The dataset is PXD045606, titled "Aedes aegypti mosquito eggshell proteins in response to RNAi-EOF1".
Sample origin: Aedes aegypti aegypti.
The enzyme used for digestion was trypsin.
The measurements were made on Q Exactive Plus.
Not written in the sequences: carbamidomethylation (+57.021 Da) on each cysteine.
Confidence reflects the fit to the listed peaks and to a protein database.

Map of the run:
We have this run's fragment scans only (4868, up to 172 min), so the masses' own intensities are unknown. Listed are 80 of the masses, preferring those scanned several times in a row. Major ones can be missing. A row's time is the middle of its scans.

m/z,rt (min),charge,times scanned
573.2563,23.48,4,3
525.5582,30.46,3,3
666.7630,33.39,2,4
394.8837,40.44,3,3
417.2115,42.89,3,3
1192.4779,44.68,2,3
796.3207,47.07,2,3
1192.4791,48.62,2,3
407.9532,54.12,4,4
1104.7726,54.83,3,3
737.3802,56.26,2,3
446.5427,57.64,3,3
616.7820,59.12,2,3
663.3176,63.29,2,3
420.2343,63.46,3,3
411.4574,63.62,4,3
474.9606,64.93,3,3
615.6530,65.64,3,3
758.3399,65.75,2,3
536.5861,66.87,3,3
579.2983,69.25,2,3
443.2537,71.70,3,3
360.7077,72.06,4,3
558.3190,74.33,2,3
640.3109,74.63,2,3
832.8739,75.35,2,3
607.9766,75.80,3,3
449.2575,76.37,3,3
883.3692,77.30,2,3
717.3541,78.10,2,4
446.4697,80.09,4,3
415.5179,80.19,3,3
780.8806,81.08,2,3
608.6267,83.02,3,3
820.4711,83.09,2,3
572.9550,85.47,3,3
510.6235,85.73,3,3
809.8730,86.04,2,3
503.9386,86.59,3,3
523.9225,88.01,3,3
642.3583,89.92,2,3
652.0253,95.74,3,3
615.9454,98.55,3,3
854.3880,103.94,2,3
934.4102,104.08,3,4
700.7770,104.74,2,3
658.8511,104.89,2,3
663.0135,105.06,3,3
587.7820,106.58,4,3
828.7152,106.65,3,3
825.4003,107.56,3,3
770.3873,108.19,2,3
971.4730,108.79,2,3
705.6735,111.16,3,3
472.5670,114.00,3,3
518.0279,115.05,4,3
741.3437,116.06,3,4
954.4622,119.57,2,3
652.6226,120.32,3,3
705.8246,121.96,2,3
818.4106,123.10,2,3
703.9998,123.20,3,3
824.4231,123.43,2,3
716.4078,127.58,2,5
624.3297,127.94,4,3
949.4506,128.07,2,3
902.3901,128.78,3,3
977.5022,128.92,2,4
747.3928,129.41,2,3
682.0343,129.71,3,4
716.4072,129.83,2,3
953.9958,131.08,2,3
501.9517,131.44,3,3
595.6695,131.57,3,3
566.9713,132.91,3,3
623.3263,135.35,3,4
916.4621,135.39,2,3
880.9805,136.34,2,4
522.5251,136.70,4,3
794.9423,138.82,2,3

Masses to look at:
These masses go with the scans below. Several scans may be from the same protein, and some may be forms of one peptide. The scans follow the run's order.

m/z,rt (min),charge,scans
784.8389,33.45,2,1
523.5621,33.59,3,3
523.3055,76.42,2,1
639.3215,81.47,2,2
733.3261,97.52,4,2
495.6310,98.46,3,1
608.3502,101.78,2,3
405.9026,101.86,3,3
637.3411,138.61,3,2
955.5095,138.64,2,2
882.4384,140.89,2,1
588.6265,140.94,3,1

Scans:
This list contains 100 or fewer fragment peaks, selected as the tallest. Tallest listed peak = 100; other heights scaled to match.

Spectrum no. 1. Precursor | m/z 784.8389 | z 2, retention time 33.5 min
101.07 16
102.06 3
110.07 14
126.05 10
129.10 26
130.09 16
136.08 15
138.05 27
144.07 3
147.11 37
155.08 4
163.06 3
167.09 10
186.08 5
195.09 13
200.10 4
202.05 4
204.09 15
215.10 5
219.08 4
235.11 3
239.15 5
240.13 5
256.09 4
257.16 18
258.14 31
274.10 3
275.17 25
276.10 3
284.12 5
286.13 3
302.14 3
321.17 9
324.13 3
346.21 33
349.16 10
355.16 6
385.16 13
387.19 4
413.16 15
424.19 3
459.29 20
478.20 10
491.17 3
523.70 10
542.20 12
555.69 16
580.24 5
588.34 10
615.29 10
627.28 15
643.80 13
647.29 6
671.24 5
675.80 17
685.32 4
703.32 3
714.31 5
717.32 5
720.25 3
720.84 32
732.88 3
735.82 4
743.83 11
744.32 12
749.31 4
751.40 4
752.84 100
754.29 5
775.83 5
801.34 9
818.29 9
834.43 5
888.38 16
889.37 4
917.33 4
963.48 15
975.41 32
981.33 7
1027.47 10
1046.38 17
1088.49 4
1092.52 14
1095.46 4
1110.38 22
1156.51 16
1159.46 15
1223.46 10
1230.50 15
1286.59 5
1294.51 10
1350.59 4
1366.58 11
Matches: {"AM[Oxidation]GHEEM[Oxidation]YELAQK": 0.99}
Protein: AAEL006138-PA (AaeL_AAEL006138, A0A1S4FCW2)
What each peak is: 101.07 imm. Q | 102.06 imm. E | 110.07 imm. H | 129.10 y1-18 | 130.09 y1-17 | 136.08 imm. Y | 147.11 y1 | 155.08 b2-64 | 219.08 b2 | 257.16 y2-18 | 258.14 y2-17 | 275.17 y2 | 276.10 b3 | 346.21 y3 | 349.16 b4-64 | 385.16 a4 | 413.16 b4 | 459.29 y4 | 478.20 b5-64 | 491.17 b8(2+) | 542.20 b5 | 555.69 b9(2+) | 588.34 y5 | 615.29 y10-64(2+) | 643.80 y11-64(2+) | 647.29 y10(2+) | 671.24 b6 | 675.80 y11(2+) | 717.32 y12-64(2+) | 749.31 y12(2+) | 751.40 y6 | 752.84 p-64(2+) | 775.83 p-18(2+) | 818.29 b7 | 834.43 y7-64 | 963.48 y8-64 | 981.33 b8 | 1027.47 y8 | 1046.38 b9-64 | 1092.52 y9-64 | 1110.38 b9 | 1156.51 y9 | 1159.46 b10-64 | 1223.46 b10 | 1230.50 b11-64 | 1286.59 y11-64 | 1294.51 b11 | 1350.59 y11

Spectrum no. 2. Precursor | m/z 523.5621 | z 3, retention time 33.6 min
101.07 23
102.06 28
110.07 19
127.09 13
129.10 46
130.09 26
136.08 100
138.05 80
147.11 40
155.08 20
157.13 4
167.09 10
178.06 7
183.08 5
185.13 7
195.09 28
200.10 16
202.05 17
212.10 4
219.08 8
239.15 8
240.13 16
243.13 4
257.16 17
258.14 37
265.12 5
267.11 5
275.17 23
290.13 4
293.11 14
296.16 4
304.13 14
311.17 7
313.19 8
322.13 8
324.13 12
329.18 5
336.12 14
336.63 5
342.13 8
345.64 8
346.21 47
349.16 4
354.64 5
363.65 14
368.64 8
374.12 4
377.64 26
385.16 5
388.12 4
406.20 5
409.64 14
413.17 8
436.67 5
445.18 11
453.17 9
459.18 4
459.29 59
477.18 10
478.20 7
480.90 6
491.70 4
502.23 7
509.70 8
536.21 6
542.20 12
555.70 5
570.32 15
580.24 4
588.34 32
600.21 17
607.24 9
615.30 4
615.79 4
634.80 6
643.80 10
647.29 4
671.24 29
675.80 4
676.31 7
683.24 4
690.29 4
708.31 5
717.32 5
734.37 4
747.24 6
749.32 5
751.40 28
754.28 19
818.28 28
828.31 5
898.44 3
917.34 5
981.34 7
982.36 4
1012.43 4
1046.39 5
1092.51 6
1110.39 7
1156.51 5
Same neutral mass as scan 1, at another charge and at about the same time. The peaks in common include that scan's y3, y4, y5, y6, y9, y10(2+), y11(2+) and y12(2+).
Matches: {"AM[Oxidation]GHEEM[Oxidation]YELAQK": 0.99}
Protein: AAEL006138-PA (AaeL_AAEL006138, A0A1S4FCW2)
What each peak is: 101.07 imm. Q | 102.06 imm. E | 110.07 imm. H | 129.10 y1-18 | 130.09 y1-17 | 136.08 imm. Y | 147.11 y1 | 155.08 b2-64 | 157.13 internal LA-28 | 167.09 internal GH-28 | 185.13 internal LA | 195.09 internal GH | 200.10 internal AQ | 212.10 b3-64 | 219.08 b2 | 243.13 internal EL | 257.16 y2-18 | 258.14 y2-17 | 265.12 internal YE-28 | 267.11 internal HE | 275.17 y2 | 293.11 internal YE | 313.19 internal LAQ | 324.13 internal GHE | 329.18 y3-17 | 336.12 b6(2+) | 346.21 y3 | 349.16 b4-64 | 406.20 internal YEL | 409.64 b7(2+) | 453.17 internal GHEE | 459.29 y4 | 478.20 b5-64 | 502.23 p-64(3+) | 542.20 b5 | 555.70 b9(2+) | 570.32 y5-18 | 588.34 y5 | 607.24 b6-64 | 643.80 y11-64(2+) | 647.29 y10(2+) | 671.24 b6 | 675.80 y11(2+) | 676.31 y11(2+) M+1 | 717.32 y12-64(2+) | 734.37 y6-17 | 749.32 y12(2+) | 751.40 y6 | 754.28 b7-64 | 818.28 b7 | 898.44 y7 | 917.34 b8-64 | 981.34 b8 | 1046.39 b9-64 | 1092.51 y9-64 | 1110.39 b9 | 1156.51 y9

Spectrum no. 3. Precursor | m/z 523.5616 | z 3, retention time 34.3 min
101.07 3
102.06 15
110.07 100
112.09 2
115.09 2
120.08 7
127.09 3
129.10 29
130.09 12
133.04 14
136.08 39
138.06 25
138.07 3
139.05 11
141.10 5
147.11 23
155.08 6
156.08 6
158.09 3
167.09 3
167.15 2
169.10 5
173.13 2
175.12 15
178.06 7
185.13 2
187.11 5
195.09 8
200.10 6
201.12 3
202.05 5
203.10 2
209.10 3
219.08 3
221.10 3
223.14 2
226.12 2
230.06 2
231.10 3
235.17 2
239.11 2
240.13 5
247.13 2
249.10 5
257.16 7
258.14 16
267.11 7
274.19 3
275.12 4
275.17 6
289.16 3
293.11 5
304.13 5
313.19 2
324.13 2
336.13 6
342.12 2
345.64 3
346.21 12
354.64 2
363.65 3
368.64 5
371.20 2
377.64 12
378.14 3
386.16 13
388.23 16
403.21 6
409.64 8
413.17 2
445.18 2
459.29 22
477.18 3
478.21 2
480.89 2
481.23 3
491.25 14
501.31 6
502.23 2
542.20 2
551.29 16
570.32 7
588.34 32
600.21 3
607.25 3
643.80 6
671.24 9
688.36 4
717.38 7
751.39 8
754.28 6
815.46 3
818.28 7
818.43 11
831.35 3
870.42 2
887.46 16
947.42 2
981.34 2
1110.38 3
Same neutral mass as scan 1, at another charge. Shared peaks include scan 1's b7, b8, b9, y1, y2, y3, y4 and y6.
Matches: {"AM[Oxidation]GHEEM[Oxidation]YELAQK": 0.99}
Protein: AAEL006138-PA (AaeL_AAEL006138, A0A1S4FCW2)
What each peak is: 101.07 imm. Q | 102.06 imm. E | 110.07 imm. H | 129.10 y1-18 | 130.09 y1-17 | 136.08 imm. Y | 147.11 y1 | 155.08 b2-64 | 167.09 internal GH-28 | 185.13 internal LA | 195.09 internal GH | 200.10 internal AQ | 219.08 b2 | 239.11 internal HE-28 | 249.10 internal HE-18 | 257.16 y2-18 | 258.14 y2-17 | 267.11 internal HE | 275.17 y2 | 293.11 internal YE | 313.19 internal LAQ | 324.13 internal GHE | 336.13 b6(2+) | 342.12 internal M[Oxidation]GH | 346.21 y3 | 409.64 b7(2+) | 459.29 y4 | 478.21 b5-64 | 502.23 p-64(3+) | 542.20 b5 | 570.32 y5-18 | 607.25 b6-64 | 671.24 b6 | 751.39 y6 | 754.28 b7-64 | 818.28 b7 | 981.34 b8 | 1110.38 b9

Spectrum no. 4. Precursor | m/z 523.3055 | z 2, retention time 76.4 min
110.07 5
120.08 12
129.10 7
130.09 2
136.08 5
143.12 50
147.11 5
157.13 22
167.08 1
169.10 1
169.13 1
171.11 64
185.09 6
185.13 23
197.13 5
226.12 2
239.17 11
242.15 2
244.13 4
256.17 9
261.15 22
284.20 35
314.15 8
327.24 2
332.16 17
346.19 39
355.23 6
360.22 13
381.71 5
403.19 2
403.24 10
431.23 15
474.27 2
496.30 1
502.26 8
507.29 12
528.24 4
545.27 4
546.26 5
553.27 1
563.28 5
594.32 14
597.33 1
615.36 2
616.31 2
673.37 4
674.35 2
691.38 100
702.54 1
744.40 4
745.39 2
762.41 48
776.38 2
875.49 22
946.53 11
Matches: {"VAIAPSFVNK": 0.99}
Protein: AAEL006138-PA (AaeL_AAEL006138, A0A1S4FCW2)
What each peak is: 120.08 imm. F | 129.10 y1-18 | 130.09 y1-17 | 143.12 a2 | 147.11 y1 | 157.13 internal AI-28 | 167.08 internal PS-18 | 169.10 internal AP | 171.11 b2 | 185.09 internal PS | 185.13 internal AI | 244.13 y2-17 | 256.17 internal AIA | 261.15 y2 | 284.20 b3 | 314.15 internal PSF-18 | 327.24 a4 | 332.16 internal PSF | 346.19 y6(2+) | 355.23 b4 | 360.22 y3 | 381.71 y7(2+) | 431.23 internal PSFV | 507.29 y4 | 545.27 internal PSFVN | 594.32 y5 | 673.37 y6-18 | 674.35 y6-17 | 691.38 y6 | 744.40 y7-18 | 745.39 y7-17 | 762.41 y7 | 875.49 y8 | 946.53 y9

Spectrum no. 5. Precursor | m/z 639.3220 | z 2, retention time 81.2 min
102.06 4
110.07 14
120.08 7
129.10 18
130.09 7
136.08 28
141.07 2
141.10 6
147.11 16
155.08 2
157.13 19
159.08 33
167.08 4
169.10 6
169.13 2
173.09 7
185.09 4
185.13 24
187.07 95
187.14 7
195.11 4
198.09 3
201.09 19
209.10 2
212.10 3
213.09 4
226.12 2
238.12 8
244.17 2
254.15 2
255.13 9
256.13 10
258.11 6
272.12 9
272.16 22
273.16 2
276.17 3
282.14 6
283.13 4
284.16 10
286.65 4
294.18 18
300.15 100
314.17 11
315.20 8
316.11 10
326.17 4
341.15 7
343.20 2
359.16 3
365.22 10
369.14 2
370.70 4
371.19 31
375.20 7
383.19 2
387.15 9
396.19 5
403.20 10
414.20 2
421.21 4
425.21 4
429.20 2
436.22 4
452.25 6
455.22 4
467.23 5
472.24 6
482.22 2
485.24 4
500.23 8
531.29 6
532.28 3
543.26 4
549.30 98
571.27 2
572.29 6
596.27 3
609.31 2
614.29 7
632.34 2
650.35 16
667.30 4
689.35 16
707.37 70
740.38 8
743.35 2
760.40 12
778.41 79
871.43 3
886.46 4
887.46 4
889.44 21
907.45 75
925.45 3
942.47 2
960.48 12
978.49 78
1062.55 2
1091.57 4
Matches: {"DALAEAGTPSAFK": 0.99}
Protein: AAEL006138-PA (AaeL_AAEL006138, A0A1S4FCW2)
What each peak is: 102.06 imm. E | 120.08 imm. F | 129.10 y1-18 | 130.09 y1-17 | 147.11 y1 | 157.13 internal AL-28 | 159.08 a2 | 167.08 internal PS-18 | 173.09 internal AE-28 | 185.09 internal PS | 185.13 internal AL | 187.07 b2 | 201.09 internal AE | 238.12 internal GTP-18 | 256.13 internal GTP | 258.11 internal EAG | 272.12 internal AEA | 272.16 a3 | 276.17 y2-18 | 282.14 b3-18 | 294.18 y2 | 300.15 b3 | 314.17 internal LAE | 343.20 a4 | 359.16 internal EAGT | 365.22 y3 | 371.19 b4 | 403.20 internal PSAF | 452.25 y4 | 472.24 a5 | 482.22 b5-18 | 500.23 b5 | 531.29 y5-18 | 549.30 y5 | 571.27 b6 | 632.34 y6-18 | 650.35 y6 | 689.35 y7-18 | 707.37 y7 | 760.40 y8-18 | 778.41 y8 | 889.44 y9-18 | 907.45 y9 | 960.48 y10-18 | 978.49 y10 | 1091.57 y11

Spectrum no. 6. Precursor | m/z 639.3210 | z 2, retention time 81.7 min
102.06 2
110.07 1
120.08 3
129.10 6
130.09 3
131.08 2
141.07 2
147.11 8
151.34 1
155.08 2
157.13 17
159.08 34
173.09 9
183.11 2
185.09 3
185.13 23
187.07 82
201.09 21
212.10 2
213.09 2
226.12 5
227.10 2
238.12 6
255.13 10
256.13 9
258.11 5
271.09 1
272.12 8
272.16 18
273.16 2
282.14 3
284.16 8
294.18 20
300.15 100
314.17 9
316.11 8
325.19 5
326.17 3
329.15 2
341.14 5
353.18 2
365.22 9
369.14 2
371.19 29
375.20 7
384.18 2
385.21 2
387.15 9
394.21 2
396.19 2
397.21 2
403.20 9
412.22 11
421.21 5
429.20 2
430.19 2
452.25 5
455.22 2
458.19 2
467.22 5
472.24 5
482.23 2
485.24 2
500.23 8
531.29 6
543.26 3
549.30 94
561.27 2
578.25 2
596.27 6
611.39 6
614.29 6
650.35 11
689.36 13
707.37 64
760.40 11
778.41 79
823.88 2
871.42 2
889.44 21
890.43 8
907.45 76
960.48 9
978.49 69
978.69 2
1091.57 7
The same precursor as scan 5. The peaks in common include scan 5's y4, y5, y6, y7, y8, y9, y10 and y11.
Matches: {"DALAEAGTPSAFK": 0.99}
Protein: AAEL006138-PA (AaeL_AAEL006138, A0A1S4FCW2)
What each peak is: 102.06 imm. E | 120.08 imm. F | 129.10 y1-18 | 130.09 y1-17 | 147.11 y1 | 157.13 internal AL-28 | 159.08 a2 | 173.09 internal AE-28 | 185.09 internal PS | 185.13 internal AL | 187.07 b2 | 201.09 internal AE | 238.12 internal GTP-18 | 256.13 internal GTP | 258.11 internal EAG | 272.12 internal AEA | 272.16 a3 | 282.14 b3-18 | 294.18 y2 | 300.15 b3 | 314.17 internal LAE | 329.15 internal AEAG | 353.18 b4-18 | 365.22 y3 | 371.19 b4 | 385.21 internal ALAE | 403.20 internal PSAF | 452.25 y4 | 472.24 a5 | 482.23 b5-18 | 500.23 b5 | 531.29 y5-18 | 549.30 y5 | 650.35 y6 | 689.36 y7-18 | 707.37 y7 | 760.40 y8-18 | 778.41 y8 | 889.44 y9-18 | 907.45 y9 | 960.48 y10-18 | 978.49 y10 | 1091.57 y11

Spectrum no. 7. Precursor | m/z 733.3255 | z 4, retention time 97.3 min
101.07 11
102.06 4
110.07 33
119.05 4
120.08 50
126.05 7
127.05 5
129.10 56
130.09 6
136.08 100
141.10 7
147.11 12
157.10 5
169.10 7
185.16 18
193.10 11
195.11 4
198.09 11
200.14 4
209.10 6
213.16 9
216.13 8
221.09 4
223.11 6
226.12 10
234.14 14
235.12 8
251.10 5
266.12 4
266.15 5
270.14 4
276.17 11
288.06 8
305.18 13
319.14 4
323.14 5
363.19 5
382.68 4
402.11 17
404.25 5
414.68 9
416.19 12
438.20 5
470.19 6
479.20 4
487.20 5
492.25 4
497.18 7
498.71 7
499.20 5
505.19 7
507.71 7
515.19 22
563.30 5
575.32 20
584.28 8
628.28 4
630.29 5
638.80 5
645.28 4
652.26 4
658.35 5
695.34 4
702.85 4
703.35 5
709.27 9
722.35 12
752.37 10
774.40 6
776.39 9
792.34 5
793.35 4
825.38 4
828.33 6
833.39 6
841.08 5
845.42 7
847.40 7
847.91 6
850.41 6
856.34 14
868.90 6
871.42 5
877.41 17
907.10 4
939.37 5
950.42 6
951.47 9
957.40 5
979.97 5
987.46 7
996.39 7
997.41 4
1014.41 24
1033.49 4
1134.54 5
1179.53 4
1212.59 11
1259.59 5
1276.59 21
Matches: {"M[Oxidation]GYHFGFTGYSDFKPNTNQM[Oxidation]GNVASK": 0.99}
Protein: AAEL006138-PA (AaeL_AAEL006138, A0A1S4FCW2)
What each peak is: 101.07 imm. Q | 110.07 imm. H | 120.08 imm. F | 129.10 y1-18 | 130.09 y1-17 | 136.08 imm. Y | 147.11 y1 | 193.10 internal GY-28 | 216.13 y2-18 | 221.09 internal GY | 223.11 internal YS-28 | 234.14 y2 | 251.10 internal YS | 276.17 internal FK | 305.18 y3 | 404.25 y4 | 470.19 b8-18(2+) | 479.20 b8(2+) | 498.71 b9-18(2+) | 505.19 b4 | 507.71 b9(2+) | 575.32 y6 | 630.29 y12-17(2+) | 638.80 y12(2+) | 645.28 b6-64 | 652.26 b5 | 658.35 y7-64 | 702.85 y13(2+) | 703.35 y13(2+) M+1 | 709.27 b6 | 722.35 y7 | 776.39 y14(2+) | 825.38 y15-17(2+) | 833.39 y8-17 | 845.42 y16-64(2+) | 850.41 y8 | 856.34 b7 | 868.90 y16-17(2+) | 877.41 y16(2+) | 939.37 b8-18 | 950.42 y17-17(2+) | 957.40 b8 | 987.46 y18(2+) | 996.39 b9-18 | 1014.41 b9 | 1179.53 y11 | 1212.59 y12-64 | 1259.59 y12-17 | 1276.59 y12

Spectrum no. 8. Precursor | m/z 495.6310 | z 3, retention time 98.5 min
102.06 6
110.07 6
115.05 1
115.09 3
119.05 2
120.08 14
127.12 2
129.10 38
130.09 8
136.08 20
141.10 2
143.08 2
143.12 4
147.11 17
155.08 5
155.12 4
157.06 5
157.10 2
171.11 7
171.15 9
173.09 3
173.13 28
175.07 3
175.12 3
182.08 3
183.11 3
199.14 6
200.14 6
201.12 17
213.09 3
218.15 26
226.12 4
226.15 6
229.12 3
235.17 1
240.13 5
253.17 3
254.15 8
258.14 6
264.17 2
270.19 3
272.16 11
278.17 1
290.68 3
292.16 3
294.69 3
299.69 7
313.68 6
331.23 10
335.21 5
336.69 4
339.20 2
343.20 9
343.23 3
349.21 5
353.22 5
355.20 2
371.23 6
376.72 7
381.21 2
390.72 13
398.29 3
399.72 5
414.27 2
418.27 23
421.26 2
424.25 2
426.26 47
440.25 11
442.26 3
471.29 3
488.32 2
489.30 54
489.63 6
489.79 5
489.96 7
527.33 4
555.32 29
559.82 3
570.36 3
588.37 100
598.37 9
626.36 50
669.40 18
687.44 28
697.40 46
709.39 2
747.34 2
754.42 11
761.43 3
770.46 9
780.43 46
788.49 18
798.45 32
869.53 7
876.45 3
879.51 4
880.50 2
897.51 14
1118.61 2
Matches: {"LRGVEAATVVASLAK": 0.99}
Protein: AAEL006138-PA (AaeL_AAEL006138, A0A1S4FCW2)
What each peak is: 102.06 imm. E | 115.09 internal AA-28 | 129.10 y1-18 | 130.09 y1-17 | 143.08 internal AA | 143.12 internal VA-28 | 147.11 y1 | 155.08 internal AT-18 | 157.10 internal GV | 171.11 internal VA | 171.15 internal VV-28 | 173.09 internal AT | 199.14 internal VV | 200.14 y2-18 | 201.12 y2-17 | 218.15 y2 | 229.12 internal VE | 240.13 internal VAS-18 | 253.17 b2-17 | 254.15 internal ATV-18 | 258.14 internal VAS | 270.19 b2 | 272.16 internal ATV | 278.17 b5(2+) | 294.69 y6(2+) | 313.68 b6(2+) | 331.23 y3 | 343.20 internal AATV | 349.21 b7(2+) | 371.23 internal ATVV | 390.72 b8-18(2+) | 399.72 b8(2+) | 418.27 y4 | 421.26 y9-18(2+) | 440.25 b9-18(2+) | 471.29 y5-18 | 489.30 y5 | 489.63 p-18(3+) | 489.79 b10-18(2+) | 489.96 p-18(3+) M+1 | 527.33 a5 | 555.32 b5 | 570.36 y6-18 | 588.37 y6 | 598.37 a6 | 626.36 b6 | 669.40 a7 | 687.44 y7 | 697.40 b7 | 780.43 b8-18 | 788.49 y8 | 798.45 b8 | 897.51 b9

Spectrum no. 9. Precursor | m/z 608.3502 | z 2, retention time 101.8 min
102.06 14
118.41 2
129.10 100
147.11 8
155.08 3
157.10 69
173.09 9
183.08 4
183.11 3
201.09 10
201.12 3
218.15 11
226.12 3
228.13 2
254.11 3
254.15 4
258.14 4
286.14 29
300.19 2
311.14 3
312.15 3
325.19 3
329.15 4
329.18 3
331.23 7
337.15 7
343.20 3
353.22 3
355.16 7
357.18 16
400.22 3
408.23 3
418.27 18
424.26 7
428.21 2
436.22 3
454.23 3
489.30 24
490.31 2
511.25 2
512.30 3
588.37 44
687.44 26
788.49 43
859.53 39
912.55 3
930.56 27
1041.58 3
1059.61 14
Relative to scan 8, the neutral mass is about 269.19 Da lighter. Recurring here: scan 8's y1, y2, y3, y4, y5, y6, y7 and y8. Shifted by that mass: that scan's b5 to 286.14 (b3 here), b6 to 357.18 (b4 here), b7 to 428.21 (b5 here).
Matches: {"GVEAATVVASLAK": 0.99}
Protein: AAEL006138-PA (AaeL_AAEL006138, A0A1S4FCW2)
What each peak is: 102.06 imm. E | 129.10 a2 | 147.11 y1 | 155.08 internal AT-18 | 157.10 b2 | 173.09 internal AT | 183.08 internal EA-18 | 201.09 internal EA | 201.12 y2-17 | 218.15 y2 | 258.14 a3 | 286.14 b3 | 300.19 internal TVV | 329.18 a4 | 331.23 y3 | 343.20 internal AATV | 357.18 b4 | 400.22 a5 | 418.27 y4 | 428.21 b5 | 489.30 y5 | 511.25 b6-18 | 588.37 y6 | 687.44 y7 | 788.49 y8 | 859.53 y9 | 912.55 y10-18 | 930.56 y10 | 1041.58 y11-18 | 1059.61 y11

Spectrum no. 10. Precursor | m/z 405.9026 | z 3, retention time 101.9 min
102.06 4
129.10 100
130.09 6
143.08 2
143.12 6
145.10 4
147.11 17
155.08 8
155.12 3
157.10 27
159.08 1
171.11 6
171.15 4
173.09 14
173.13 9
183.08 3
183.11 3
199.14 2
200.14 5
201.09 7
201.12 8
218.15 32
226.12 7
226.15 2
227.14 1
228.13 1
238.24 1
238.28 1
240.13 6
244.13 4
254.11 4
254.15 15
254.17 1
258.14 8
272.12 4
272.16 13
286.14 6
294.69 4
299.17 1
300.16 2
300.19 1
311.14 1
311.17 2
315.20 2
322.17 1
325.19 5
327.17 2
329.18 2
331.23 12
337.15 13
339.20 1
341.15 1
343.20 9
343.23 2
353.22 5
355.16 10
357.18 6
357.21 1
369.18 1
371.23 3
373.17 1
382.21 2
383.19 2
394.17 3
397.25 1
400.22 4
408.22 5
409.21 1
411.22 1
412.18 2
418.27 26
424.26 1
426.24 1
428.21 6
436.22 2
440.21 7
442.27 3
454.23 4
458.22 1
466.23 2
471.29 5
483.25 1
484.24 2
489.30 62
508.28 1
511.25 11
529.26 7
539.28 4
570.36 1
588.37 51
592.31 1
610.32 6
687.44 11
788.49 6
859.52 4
The same neutral mass as scan 9, at another charge and at about the same time. Shared peaks include scan 9's y2, y3, y4, y5, y6, y7, y8 and y9.
Matches: {"GVEAATVVASLAK": 0.99}
Protein: AAEL006138-PA (AaeL_AAEL006138, A0A1S4FCW2)
What each peak is: 102.06 imm. E | 129.10 a2 | 130.09 y1-17 | 143.08 internal AA | 143.12 internal VA-28 | 145.10 internal AT-28 | 147.11 y1 | 155.08 internal AT-18 | 157.10 b2 | 159.08 internal AS | 171.11 internal VA | 171.15 internal VV-28 | 173.09 internal AT | 183.08 internal EA-18 | 199.14 internal VV | 200.14 y2-18 | 201.09 internal EA | 201.12 y2-17 | 218.15 y2 | 226.12 internal AAT-18 | 244.13 internal AAT | 254.11 internal EAA-18 | 254.15 internal ATV-18 | 258.14 a3 | 272.12 internal EAA | 272.16 internal ATV | 286.14 b3 | 294.69 y6(2+) | 300.16 internal VEA | 300.19 internal TVV | 329.18 a4 | 331.23 y3 | 343.20 internal AATV | 357.18 b4 | 357.21 internal VVAS | 371.23 internal ATVV | 373.17 internal EAAT | 400.22 a5 | 418.27 y4 | 428.21 b5 | 471.29 y5-18 | 489.30 y5 | 511.25 b6-18 | 529.26 b6 | 570.36 y6-18 | 588.37 y6 | 610.32 b7-18 | 687.44 y7 | 788.49 y8 | 859.52 y9

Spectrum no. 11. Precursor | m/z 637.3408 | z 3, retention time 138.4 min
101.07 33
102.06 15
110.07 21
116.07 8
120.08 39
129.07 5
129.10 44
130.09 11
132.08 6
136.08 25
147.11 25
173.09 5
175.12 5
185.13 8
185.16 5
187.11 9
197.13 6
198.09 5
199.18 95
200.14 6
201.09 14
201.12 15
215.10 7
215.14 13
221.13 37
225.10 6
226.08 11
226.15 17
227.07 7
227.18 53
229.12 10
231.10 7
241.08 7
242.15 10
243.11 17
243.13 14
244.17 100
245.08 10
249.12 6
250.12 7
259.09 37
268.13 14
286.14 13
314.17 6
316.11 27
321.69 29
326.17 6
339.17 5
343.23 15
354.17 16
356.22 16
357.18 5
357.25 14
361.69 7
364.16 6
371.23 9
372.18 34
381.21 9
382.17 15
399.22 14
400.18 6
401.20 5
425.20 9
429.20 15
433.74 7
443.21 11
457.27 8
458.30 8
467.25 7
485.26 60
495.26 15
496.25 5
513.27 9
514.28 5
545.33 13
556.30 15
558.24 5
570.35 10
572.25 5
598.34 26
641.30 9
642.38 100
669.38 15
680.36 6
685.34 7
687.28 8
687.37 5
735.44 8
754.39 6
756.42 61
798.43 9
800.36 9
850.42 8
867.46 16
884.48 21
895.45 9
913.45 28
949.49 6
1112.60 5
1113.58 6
Matches: {"LIEEIAEDLQNPSTLPK": 0.99}
Protein: AAEL006138-PA (AaeL_AAEL006138, A0A1S4FCW2)
What each peak is: 101.07 imm. Q | 102.06 imm. E | 129.10 y1-18 | 130.09 y1-17 | 147.11 y1 | 173.09 internal AE-28 | 185.13 internal IA | 197.13 internal TL-18 | 199.18 a2 | 201.09 internal AE | 201.12 internal DL-28 | 215.14 internal TL | 226.15 y2-18 | 227.07 internal ED-18 | 227.18 b2 | 229.12 internal DL | 231.10 internal EE-28 | 241.08 internal EE-18 | 242.15 internal LQ | 243.11 internal QN | 243.13 internal IE | 244.17 y2 | 245.08 internal ED | 259.09 internal EE | 268.13 internal PST-18 | 286.14 internal PST | 314.17 internal EIA | 316.11 internal AED | 321.69 y6(2+) | 354.17 internal IEE-18 | 356.22 b3 | 357.25 y3 | 372.18 internal IEE | 399.22 internal PSTL | 429.20 internal IAED | 433.74 y8-18(2+) | 443.21 internal EEIA | 457.27 a4 | 458.30 y4 | 467.25 b4-18 | 485.26 b4 | 545.33 y5 | 570.35 a5 | 598.34 b5 | 642.38 y6 | 669.38 b6 | 756.42 y7 | 798.43 b7 | 867.46 y8-17 | 884.48 y8 | 895.45 b8-18 | 913.45 b8 | 1112.60 y10

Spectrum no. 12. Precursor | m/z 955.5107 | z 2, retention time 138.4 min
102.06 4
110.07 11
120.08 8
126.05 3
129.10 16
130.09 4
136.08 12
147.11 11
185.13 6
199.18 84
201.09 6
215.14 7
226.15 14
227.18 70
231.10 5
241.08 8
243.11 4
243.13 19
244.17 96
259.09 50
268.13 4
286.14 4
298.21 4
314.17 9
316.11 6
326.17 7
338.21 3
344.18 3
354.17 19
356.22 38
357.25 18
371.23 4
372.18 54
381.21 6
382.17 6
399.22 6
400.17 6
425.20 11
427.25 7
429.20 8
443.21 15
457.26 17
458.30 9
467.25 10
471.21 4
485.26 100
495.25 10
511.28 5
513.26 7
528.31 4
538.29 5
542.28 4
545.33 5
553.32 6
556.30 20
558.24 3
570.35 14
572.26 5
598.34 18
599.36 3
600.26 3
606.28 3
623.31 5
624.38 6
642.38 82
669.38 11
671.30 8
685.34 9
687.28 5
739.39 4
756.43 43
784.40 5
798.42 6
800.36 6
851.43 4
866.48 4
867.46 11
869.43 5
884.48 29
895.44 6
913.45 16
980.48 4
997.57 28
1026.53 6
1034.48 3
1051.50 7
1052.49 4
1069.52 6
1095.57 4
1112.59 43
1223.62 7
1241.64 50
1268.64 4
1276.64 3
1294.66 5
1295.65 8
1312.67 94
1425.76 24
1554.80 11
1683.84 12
The same neutral mass as scan 11, at another charge and at about the same time. Shared peaks include that scan's y2, y3, y4, y5, y6, y7, y8 and y10.
Matches: {"LIEEIAEDLQNPSTLPK": 0.99}
Protein: AAEL006138-PA (AaeL_AAEL006138, A0A1S4FCW2)
What each peak is: 102.06 imm. E | 129.10 y1-18 | 130.09 y1-17 | 147.11 y1 | 185.13 internal IA | 199.18 a2 | 201.09 internal AE | 215.14 internal TL | 226.15 y2-18 | 227.18 b2 | 231.10 internal EE-28 | 241.08 internal EE-18 | 243.11 internal QN | 243.13 internal IE | 244.17 y2 | 259.09 internal EE | 268.13 internal PST-18 | 286.14 internal PST | 314.17 internal EIA | 316.11 internal AED | 338.21 b3-18 | 354.17 internal IEE-18 | 356.22 b3 | 357.25 y3 | 372.18 internal IEE | 399.22 internal PSTL | 429.20 internal IAED | 443.21 internal EEIA | 457.26 a4 | 458.30 y4 | 467.25 b4-18 | 485.26 b4 | 545.33 y5 | 570.35 a5 | 598.34 b5 | 624.38 y6-18 | 642.38 y6 | 669.38 b6 | 756.43 y7 | 798.42 b7 | 866.48 y8-18 | 867.46 y8-17 | 884.48 y8 | 895.44 b8-18 | 913.45 b8 | 997.57 y9 | 1026.53 b9 | 1095.57 y10-17 | 1112.59 y10 | 1223.62 y11-18 | 1241.64 y11 | 1268.64 b11 | 1294.66 y12-18 | 1295.65 y12-17 | 1312.67 y12 | 1425.76 y13 | 1554.80 y14 | 1683.84 y15

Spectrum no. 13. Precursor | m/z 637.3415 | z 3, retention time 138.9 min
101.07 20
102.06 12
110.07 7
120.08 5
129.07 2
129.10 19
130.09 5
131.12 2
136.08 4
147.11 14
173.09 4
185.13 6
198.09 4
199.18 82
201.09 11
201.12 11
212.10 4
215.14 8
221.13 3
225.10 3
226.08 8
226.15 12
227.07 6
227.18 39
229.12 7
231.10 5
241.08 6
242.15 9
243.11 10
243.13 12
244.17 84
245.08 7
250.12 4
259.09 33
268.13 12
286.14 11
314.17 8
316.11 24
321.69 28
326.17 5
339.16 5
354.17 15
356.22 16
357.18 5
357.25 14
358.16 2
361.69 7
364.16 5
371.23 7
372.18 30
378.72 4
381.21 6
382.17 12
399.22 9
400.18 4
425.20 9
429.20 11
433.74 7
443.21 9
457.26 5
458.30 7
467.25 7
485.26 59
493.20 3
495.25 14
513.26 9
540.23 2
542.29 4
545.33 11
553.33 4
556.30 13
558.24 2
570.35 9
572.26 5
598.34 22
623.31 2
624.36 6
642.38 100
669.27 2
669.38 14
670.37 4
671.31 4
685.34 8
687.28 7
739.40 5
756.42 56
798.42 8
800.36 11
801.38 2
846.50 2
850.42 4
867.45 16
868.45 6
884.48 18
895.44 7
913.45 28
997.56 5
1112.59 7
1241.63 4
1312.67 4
The same precursor as scan 11. The peaks in common include that scan's y3, y4, y5, y6, y6(2+), y7, y8 and y10.
Matches: {"LIEEIAEDLQNPSTLPK": 0.99}
Protein: AAEL006138-PA (AaeL_AAEL006138, A0A1S4FCW2)
What each peak is: 101.07 imm. Q | 102.06 imm. E | 129.10 y1-18 | 130.09 y1-17 | 147.11 y1 | 173.09 internal AE-28 | 185.13 internal IA | 199.18 a2 | 201.09 internal AE | 201.12 internal DL-28 | 212.10 internal NP | 215.14 internal TL | 226.15 y2-18 | 227.07 internal ED-18 | 227.18 b2 | 229.12 internal DL | 231.10 internal EE-28 | 241.08 internal EE-18 | 242.15 internal LQ | 243.11 internal QN | 243.13 internal IE | 244.17 y2 | 245.08 internal ED | 259.09 internal EE | 268.13 internal PST-18 | 286.14 internal PST | 314.17 internal EIA | 316.11 internal AED | 321.69 y6(2+) | 354.17 internal IEE-18 | 356.22 b3 | 357.18 internal DLQ | 357.25 y3 | 358.16 internal EDL | 372.18 internal IEE | 378.72 y7(2+) | 399.22 internal PSTL | 429.20 internal IAED | 433.74 y8-18(2+) | 443.21 internal EEIA | 457.26 a4 | 458.30 y4 | 467.25 b4-18 | 485.26 b4 | 545.33 y5 | 570.35 a5 | 598.34 b5 | 624.36 y6-18 | 642.38 y6 | 669.38 b6 | 739.40 y7-17 | 756.42 y7 | 798.42 b7 | 867.45 y8-17 | 884.48 y8 | 895.44 b8-18 | 913.45 b8 | 997.56 y9 | 1112.59 y10 | 1241.63 y11 | 1312.67 y12

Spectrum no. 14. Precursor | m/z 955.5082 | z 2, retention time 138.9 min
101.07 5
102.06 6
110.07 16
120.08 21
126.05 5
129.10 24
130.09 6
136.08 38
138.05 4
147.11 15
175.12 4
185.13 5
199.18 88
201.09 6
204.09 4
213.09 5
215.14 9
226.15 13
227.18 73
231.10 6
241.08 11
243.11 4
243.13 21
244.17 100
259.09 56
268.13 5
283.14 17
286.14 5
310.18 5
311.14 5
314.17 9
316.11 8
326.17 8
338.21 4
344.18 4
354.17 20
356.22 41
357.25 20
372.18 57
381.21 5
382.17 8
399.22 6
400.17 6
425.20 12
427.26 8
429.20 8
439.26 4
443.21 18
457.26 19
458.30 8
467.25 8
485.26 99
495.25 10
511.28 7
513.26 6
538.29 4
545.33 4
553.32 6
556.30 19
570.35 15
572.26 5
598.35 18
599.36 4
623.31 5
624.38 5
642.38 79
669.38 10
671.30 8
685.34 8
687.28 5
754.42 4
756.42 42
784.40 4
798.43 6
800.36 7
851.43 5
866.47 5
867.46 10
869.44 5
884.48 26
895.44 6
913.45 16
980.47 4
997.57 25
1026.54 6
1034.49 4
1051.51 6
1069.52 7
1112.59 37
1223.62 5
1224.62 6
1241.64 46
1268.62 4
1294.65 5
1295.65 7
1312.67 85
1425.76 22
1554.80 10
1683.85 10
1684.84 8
The same neutral mass as scan 13, at another charge and at about the same time. Recurring here: that scan's y5, y6, y7, y8, y9, y10, y11 and y12.
Matches: {"LIEEIAEDLQNPSTLPK": 0.99}
Protein: AAEL006138-PA (AaeL_AAEL006138, A0A1S4FCW2)
What each peak is: 101.07 imm. Q | 102.06 imm. E | 129.10 y1-18 | 130.09 y1-17 | 147.11 y1 | 185.13 internal IA | 199.18 a2 | 201.09 internal AE | 215.14 internal TL | 226.15 y2-18 | 227.18 b2 | 231.10 internal EE-28 | 241.08 internal EE-18 | 243.11 internal QN | 243.13 internal IE | 244.17 y2 | 259.09 internal EE | 268.13 internal PST-18 | 286.14 internal PST | 314.17 internal EIA | 316.11 internal AED | 338.21 b3-18 | 354.17 internal IEE-18 | 356.22 b3 | 357.25 y3 | 372.18 internal IEE | 399.22 internal PSTL | 429.20 internal IAED | 443.21 internal EEIA | 457.26 a4 | 458.30 y4 | 467.25 b4-18 | 485.26 b4 | 545.33 y5 | 570.35 a5 | 598.35 b5 | 642.38 y6 | 669.38 b6 | 756.42 y7 | 798.43 b7 | 866.47 y8-18 | 867.46 y8-17 | 884.48 y8 | 895.44 b8-18 | 913.45 b8 | 997.57 y9 | 1026.54 b9 | 1112.59 y10 | 1223.62 y11-18 | 1224.62 y11-17 | 1241.64 y11 | 1294.65 y12-18 | 1295.65 y12-17 | 1312.67 y12 | 1425.76 y13 | 1554.80 y14 | 1683.85 y15

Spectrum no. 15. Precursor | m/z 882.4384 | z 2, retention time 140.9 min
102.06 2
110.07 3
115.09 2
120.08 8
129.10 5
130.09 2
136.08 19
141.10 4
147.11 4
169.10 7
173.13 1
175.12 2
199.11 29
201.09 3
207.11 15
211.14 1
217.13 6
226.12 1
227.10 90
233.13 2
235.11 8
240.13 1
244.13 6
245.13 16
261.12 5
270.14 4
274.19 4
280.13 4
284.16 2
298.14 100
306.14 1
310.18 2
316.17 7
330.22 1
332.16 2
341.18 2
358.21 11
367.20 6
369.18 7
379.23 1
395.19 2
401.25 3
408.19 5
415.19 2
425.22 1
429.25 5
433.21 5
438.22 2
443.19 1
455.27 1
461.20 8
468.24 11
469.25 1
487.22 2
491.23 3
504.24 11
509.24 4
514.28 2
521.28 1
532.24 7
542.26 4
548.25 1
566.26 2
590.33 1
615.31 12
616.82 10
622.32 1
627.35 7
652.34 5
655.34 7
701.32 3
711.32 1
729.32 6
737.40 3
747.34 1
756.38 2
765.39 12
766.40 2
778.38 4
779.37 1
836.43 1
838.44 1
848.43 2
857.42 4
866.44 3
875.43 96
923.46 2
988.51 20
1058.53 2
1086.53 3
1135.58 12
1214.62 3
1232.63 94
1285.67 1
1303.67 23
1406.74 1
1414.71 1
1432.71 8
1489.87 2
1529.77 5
Matches: {"YAPEAPFLPYFTGYK": 0.99}
Protein: AAEL006138-PA (AaeL_AAEL006138, A0A1S4FCW2)
What each peak is: 102.06 imm. E | 120.08 imm. F | 129.10 y1-18 | 130.09 y1-17 | 136.08 imm. Y | 141.10 internal AP-28 | 147.11 y1 | 169.10 internal AP | 199.11 internal PE-28 | 201.09 internal EA | 207.11 a2 | 211.14 internal LP | 217.13 internal PF-28 | 227.10 internal PE | 233.13 internal PY-28 | 235.11 b2 | 245.13 internal PF | 261.12 internal PY | 280.13 internal APE-18 | 298.14 internal APE | 306.14 internal FTG | 310.18 y2 | 316.17 internal APF | 332.16 b3 | 358.21 internal PFL | 367.20 y3 | 369.18 internal APEA | 395.19 internal PEAP | 408.19 internal PYF | 429.25 internal APFL | 433.21 a4 | 438.22 y7(2+) | 443.19 b4-18 | 461.20 b4 | 468.24 y4 | 504.24 a5 | 509.24 internal PYFT | 532.24 b5 | 542.26 internal PEAPF | 566.26 internal PYFTG | 615.31 y5 | 616.82 y10(2+) | 652.34 y11(2+) | 655.34 internal PEAPFL | 729.32 internal PYFTGY | 756.38 y13-18(2+) | 765.39 y13(2+) | 778.38 y6 | 857.42 y7-18 | 875.43 y7 | 988.51 y8 | 1135.58 y9 | 1214.62 y10-18 | 1232.63 y10 | 1285.67 y11-18 | 1303.67 y11 | 1414.71 y12-18 | 1432.71 y12 | 1529.77 y13

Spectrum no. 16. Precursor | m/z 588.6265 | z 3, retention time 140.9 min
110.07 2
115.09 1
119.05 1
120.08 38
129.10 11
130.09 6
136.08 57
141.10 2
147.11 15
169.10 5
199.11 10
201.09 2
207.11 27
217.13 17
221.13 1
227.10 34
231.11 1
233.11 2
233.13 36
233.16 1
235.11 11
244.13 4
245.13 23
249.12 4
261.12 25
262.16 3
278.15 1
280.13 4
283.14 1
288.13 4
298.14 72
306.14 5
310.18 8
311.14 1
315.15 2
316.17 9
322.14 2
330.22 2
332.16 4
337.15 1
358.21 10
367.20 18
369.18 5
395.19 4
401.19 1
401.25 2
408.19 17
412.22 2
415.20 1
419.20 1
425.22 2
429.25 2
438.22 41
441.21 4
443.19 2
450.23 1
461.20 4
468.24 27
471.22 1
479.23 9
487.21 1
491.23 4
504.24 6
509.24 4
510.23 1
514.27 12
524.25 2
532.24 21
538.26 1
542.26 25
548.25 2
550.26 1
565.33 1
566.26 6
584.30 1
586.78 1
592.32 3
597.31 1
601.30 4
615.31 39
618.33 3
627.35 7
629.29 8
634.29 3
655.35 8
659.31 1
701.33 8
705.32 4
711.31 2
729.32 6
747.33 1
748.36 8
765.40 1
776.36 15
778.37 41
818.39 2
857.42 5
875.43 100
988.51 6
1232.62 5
Same neutral mass as scan 15, in a different charge state and at about the same time. Recurring here: scan 15's y2, y3, y4, y5, y6, y7, y7(2+) and y8.
Matches: {"YAPEAPFLPYFTGYK": 0.99}
Protein: AAEL006138-PA (AaeL_AAEL006138, A0A1S4FCW2)
What each peak is: 120.08 imm. F | 129.10 y1-18 | 130.09 y1-17 | 136.08 imm. Y | 141.10 internal AP-28 | 147.11 y1 | 169.10 internal AP | 199.11 internal PE-28 | 201.09 internal EA | 207.11 a2 | 217.13 internal PF-28 | 221.13 internal FT-28 | 227.10 internal PE | 231.11 internal FT-18 | 233.13 internal PY-28 | 235.11 b2 | 245.13 internal PF | 249.12 internal FT | 261.12 internal PY | 280.13 internal APE-18 | 283.14 internal YF-28 | 288.13 internal FTG-18 | 298.14 internal APE | 306.14 internal FTG | 310.18 y2 | 311.14 internal YF | 316.17 internal APF | 322.14 internal TGY | 332.16 b3 | 358.21 internal PFL | 367.20 y3 | 369.18 internal APEA | 395.19 internal PEAP | 408.19 internal PYF | 429.25 internal APFL | 438.22 y7(2+) | 443.19 b4-18 | 450.23 y4-18 | 461.20 b4 | 468.24 y4 | 504.24 a5 | 509.24 internal PYFT | 532.24 b5 | 542.26 internal PEAPF | 566.26 internal PYFTG | 597.31 y5-18 | 601.30 a6 | 615.31 y5 | 618.33 internal PFLPY | 629.29 b6 | 655.35 internal PEAPFL | 729.32 internal PYFTGY | 748.36 a7 | 765.40 internal PFLPYF | 776.36 b7 | 778.37 y6 | 857.42 y7-18 | 875.43 y7 | 988.51 y8

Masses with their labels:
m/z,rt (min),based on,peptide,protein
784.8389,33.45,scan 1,AM[Oxidation]GHEEM[Oxidation]YELAQK,AAEL006138-PA (A0A1S4FCW2)
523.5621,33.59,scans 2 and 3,AM[Oxidation]GHEEM[Oxidation]YELAQK,AAEL006138-PA (A0A1S4FCW2)
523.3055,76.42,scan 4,VAIAPSFVNK,AAEL006138-PA (A0A1S4FCW2)
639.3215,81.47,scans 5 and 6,DALAEAGTPSAFK,AAEL006138-PA (A0A1S4FCW2)
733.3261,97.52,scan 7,M[Oxidation]GYHFGFTGYSDFKPNTNQM[Oxidation]GNVASK,AAEL006138-PA (A0A1S4FCW2)
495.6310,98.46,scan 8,LRGVEAATVVASLAK,AAEL006138-PA (A0A1S4FCW2)
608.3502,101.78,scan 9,GVEAATVVASLAK,AAEL006138-PA (A0A1S4FCW2)
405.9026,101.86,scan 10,GVEAATVVASLAK,AAEL006138-PA (A0A1S4FCW2)
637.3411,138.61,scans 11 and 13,LIEEIAEDLQNPSTLPK,AAEL006138-PA (A0A1S4FCW2)
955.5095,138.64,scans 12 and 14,LIEEIAEDLQNPSTLPK,AAEL006138-PA (A0A1S4FCW2)
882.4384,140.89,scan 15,YAPEAPFLPYFTGYK,AAEL006138-PA (A0A1S4FCW2)
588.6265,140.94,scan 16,YAPEAPFLPYFTGYK,AAEL006138-PA (A0A1S4FCW2)

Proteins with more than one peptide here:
- Scans 1, 2, 3, 4, 5, 6, 7, 8, 9, 10, 11, 12, 13, 14, 15 and 16: 8 peptides of AAEL006138-PA (AaeL_AAEL006138, A0A1S4FCW2). These scans cover residues 292-317, 343-352, 564-578, 597-613, 629-641, 671-683 and 694-708 of its 2142 residues.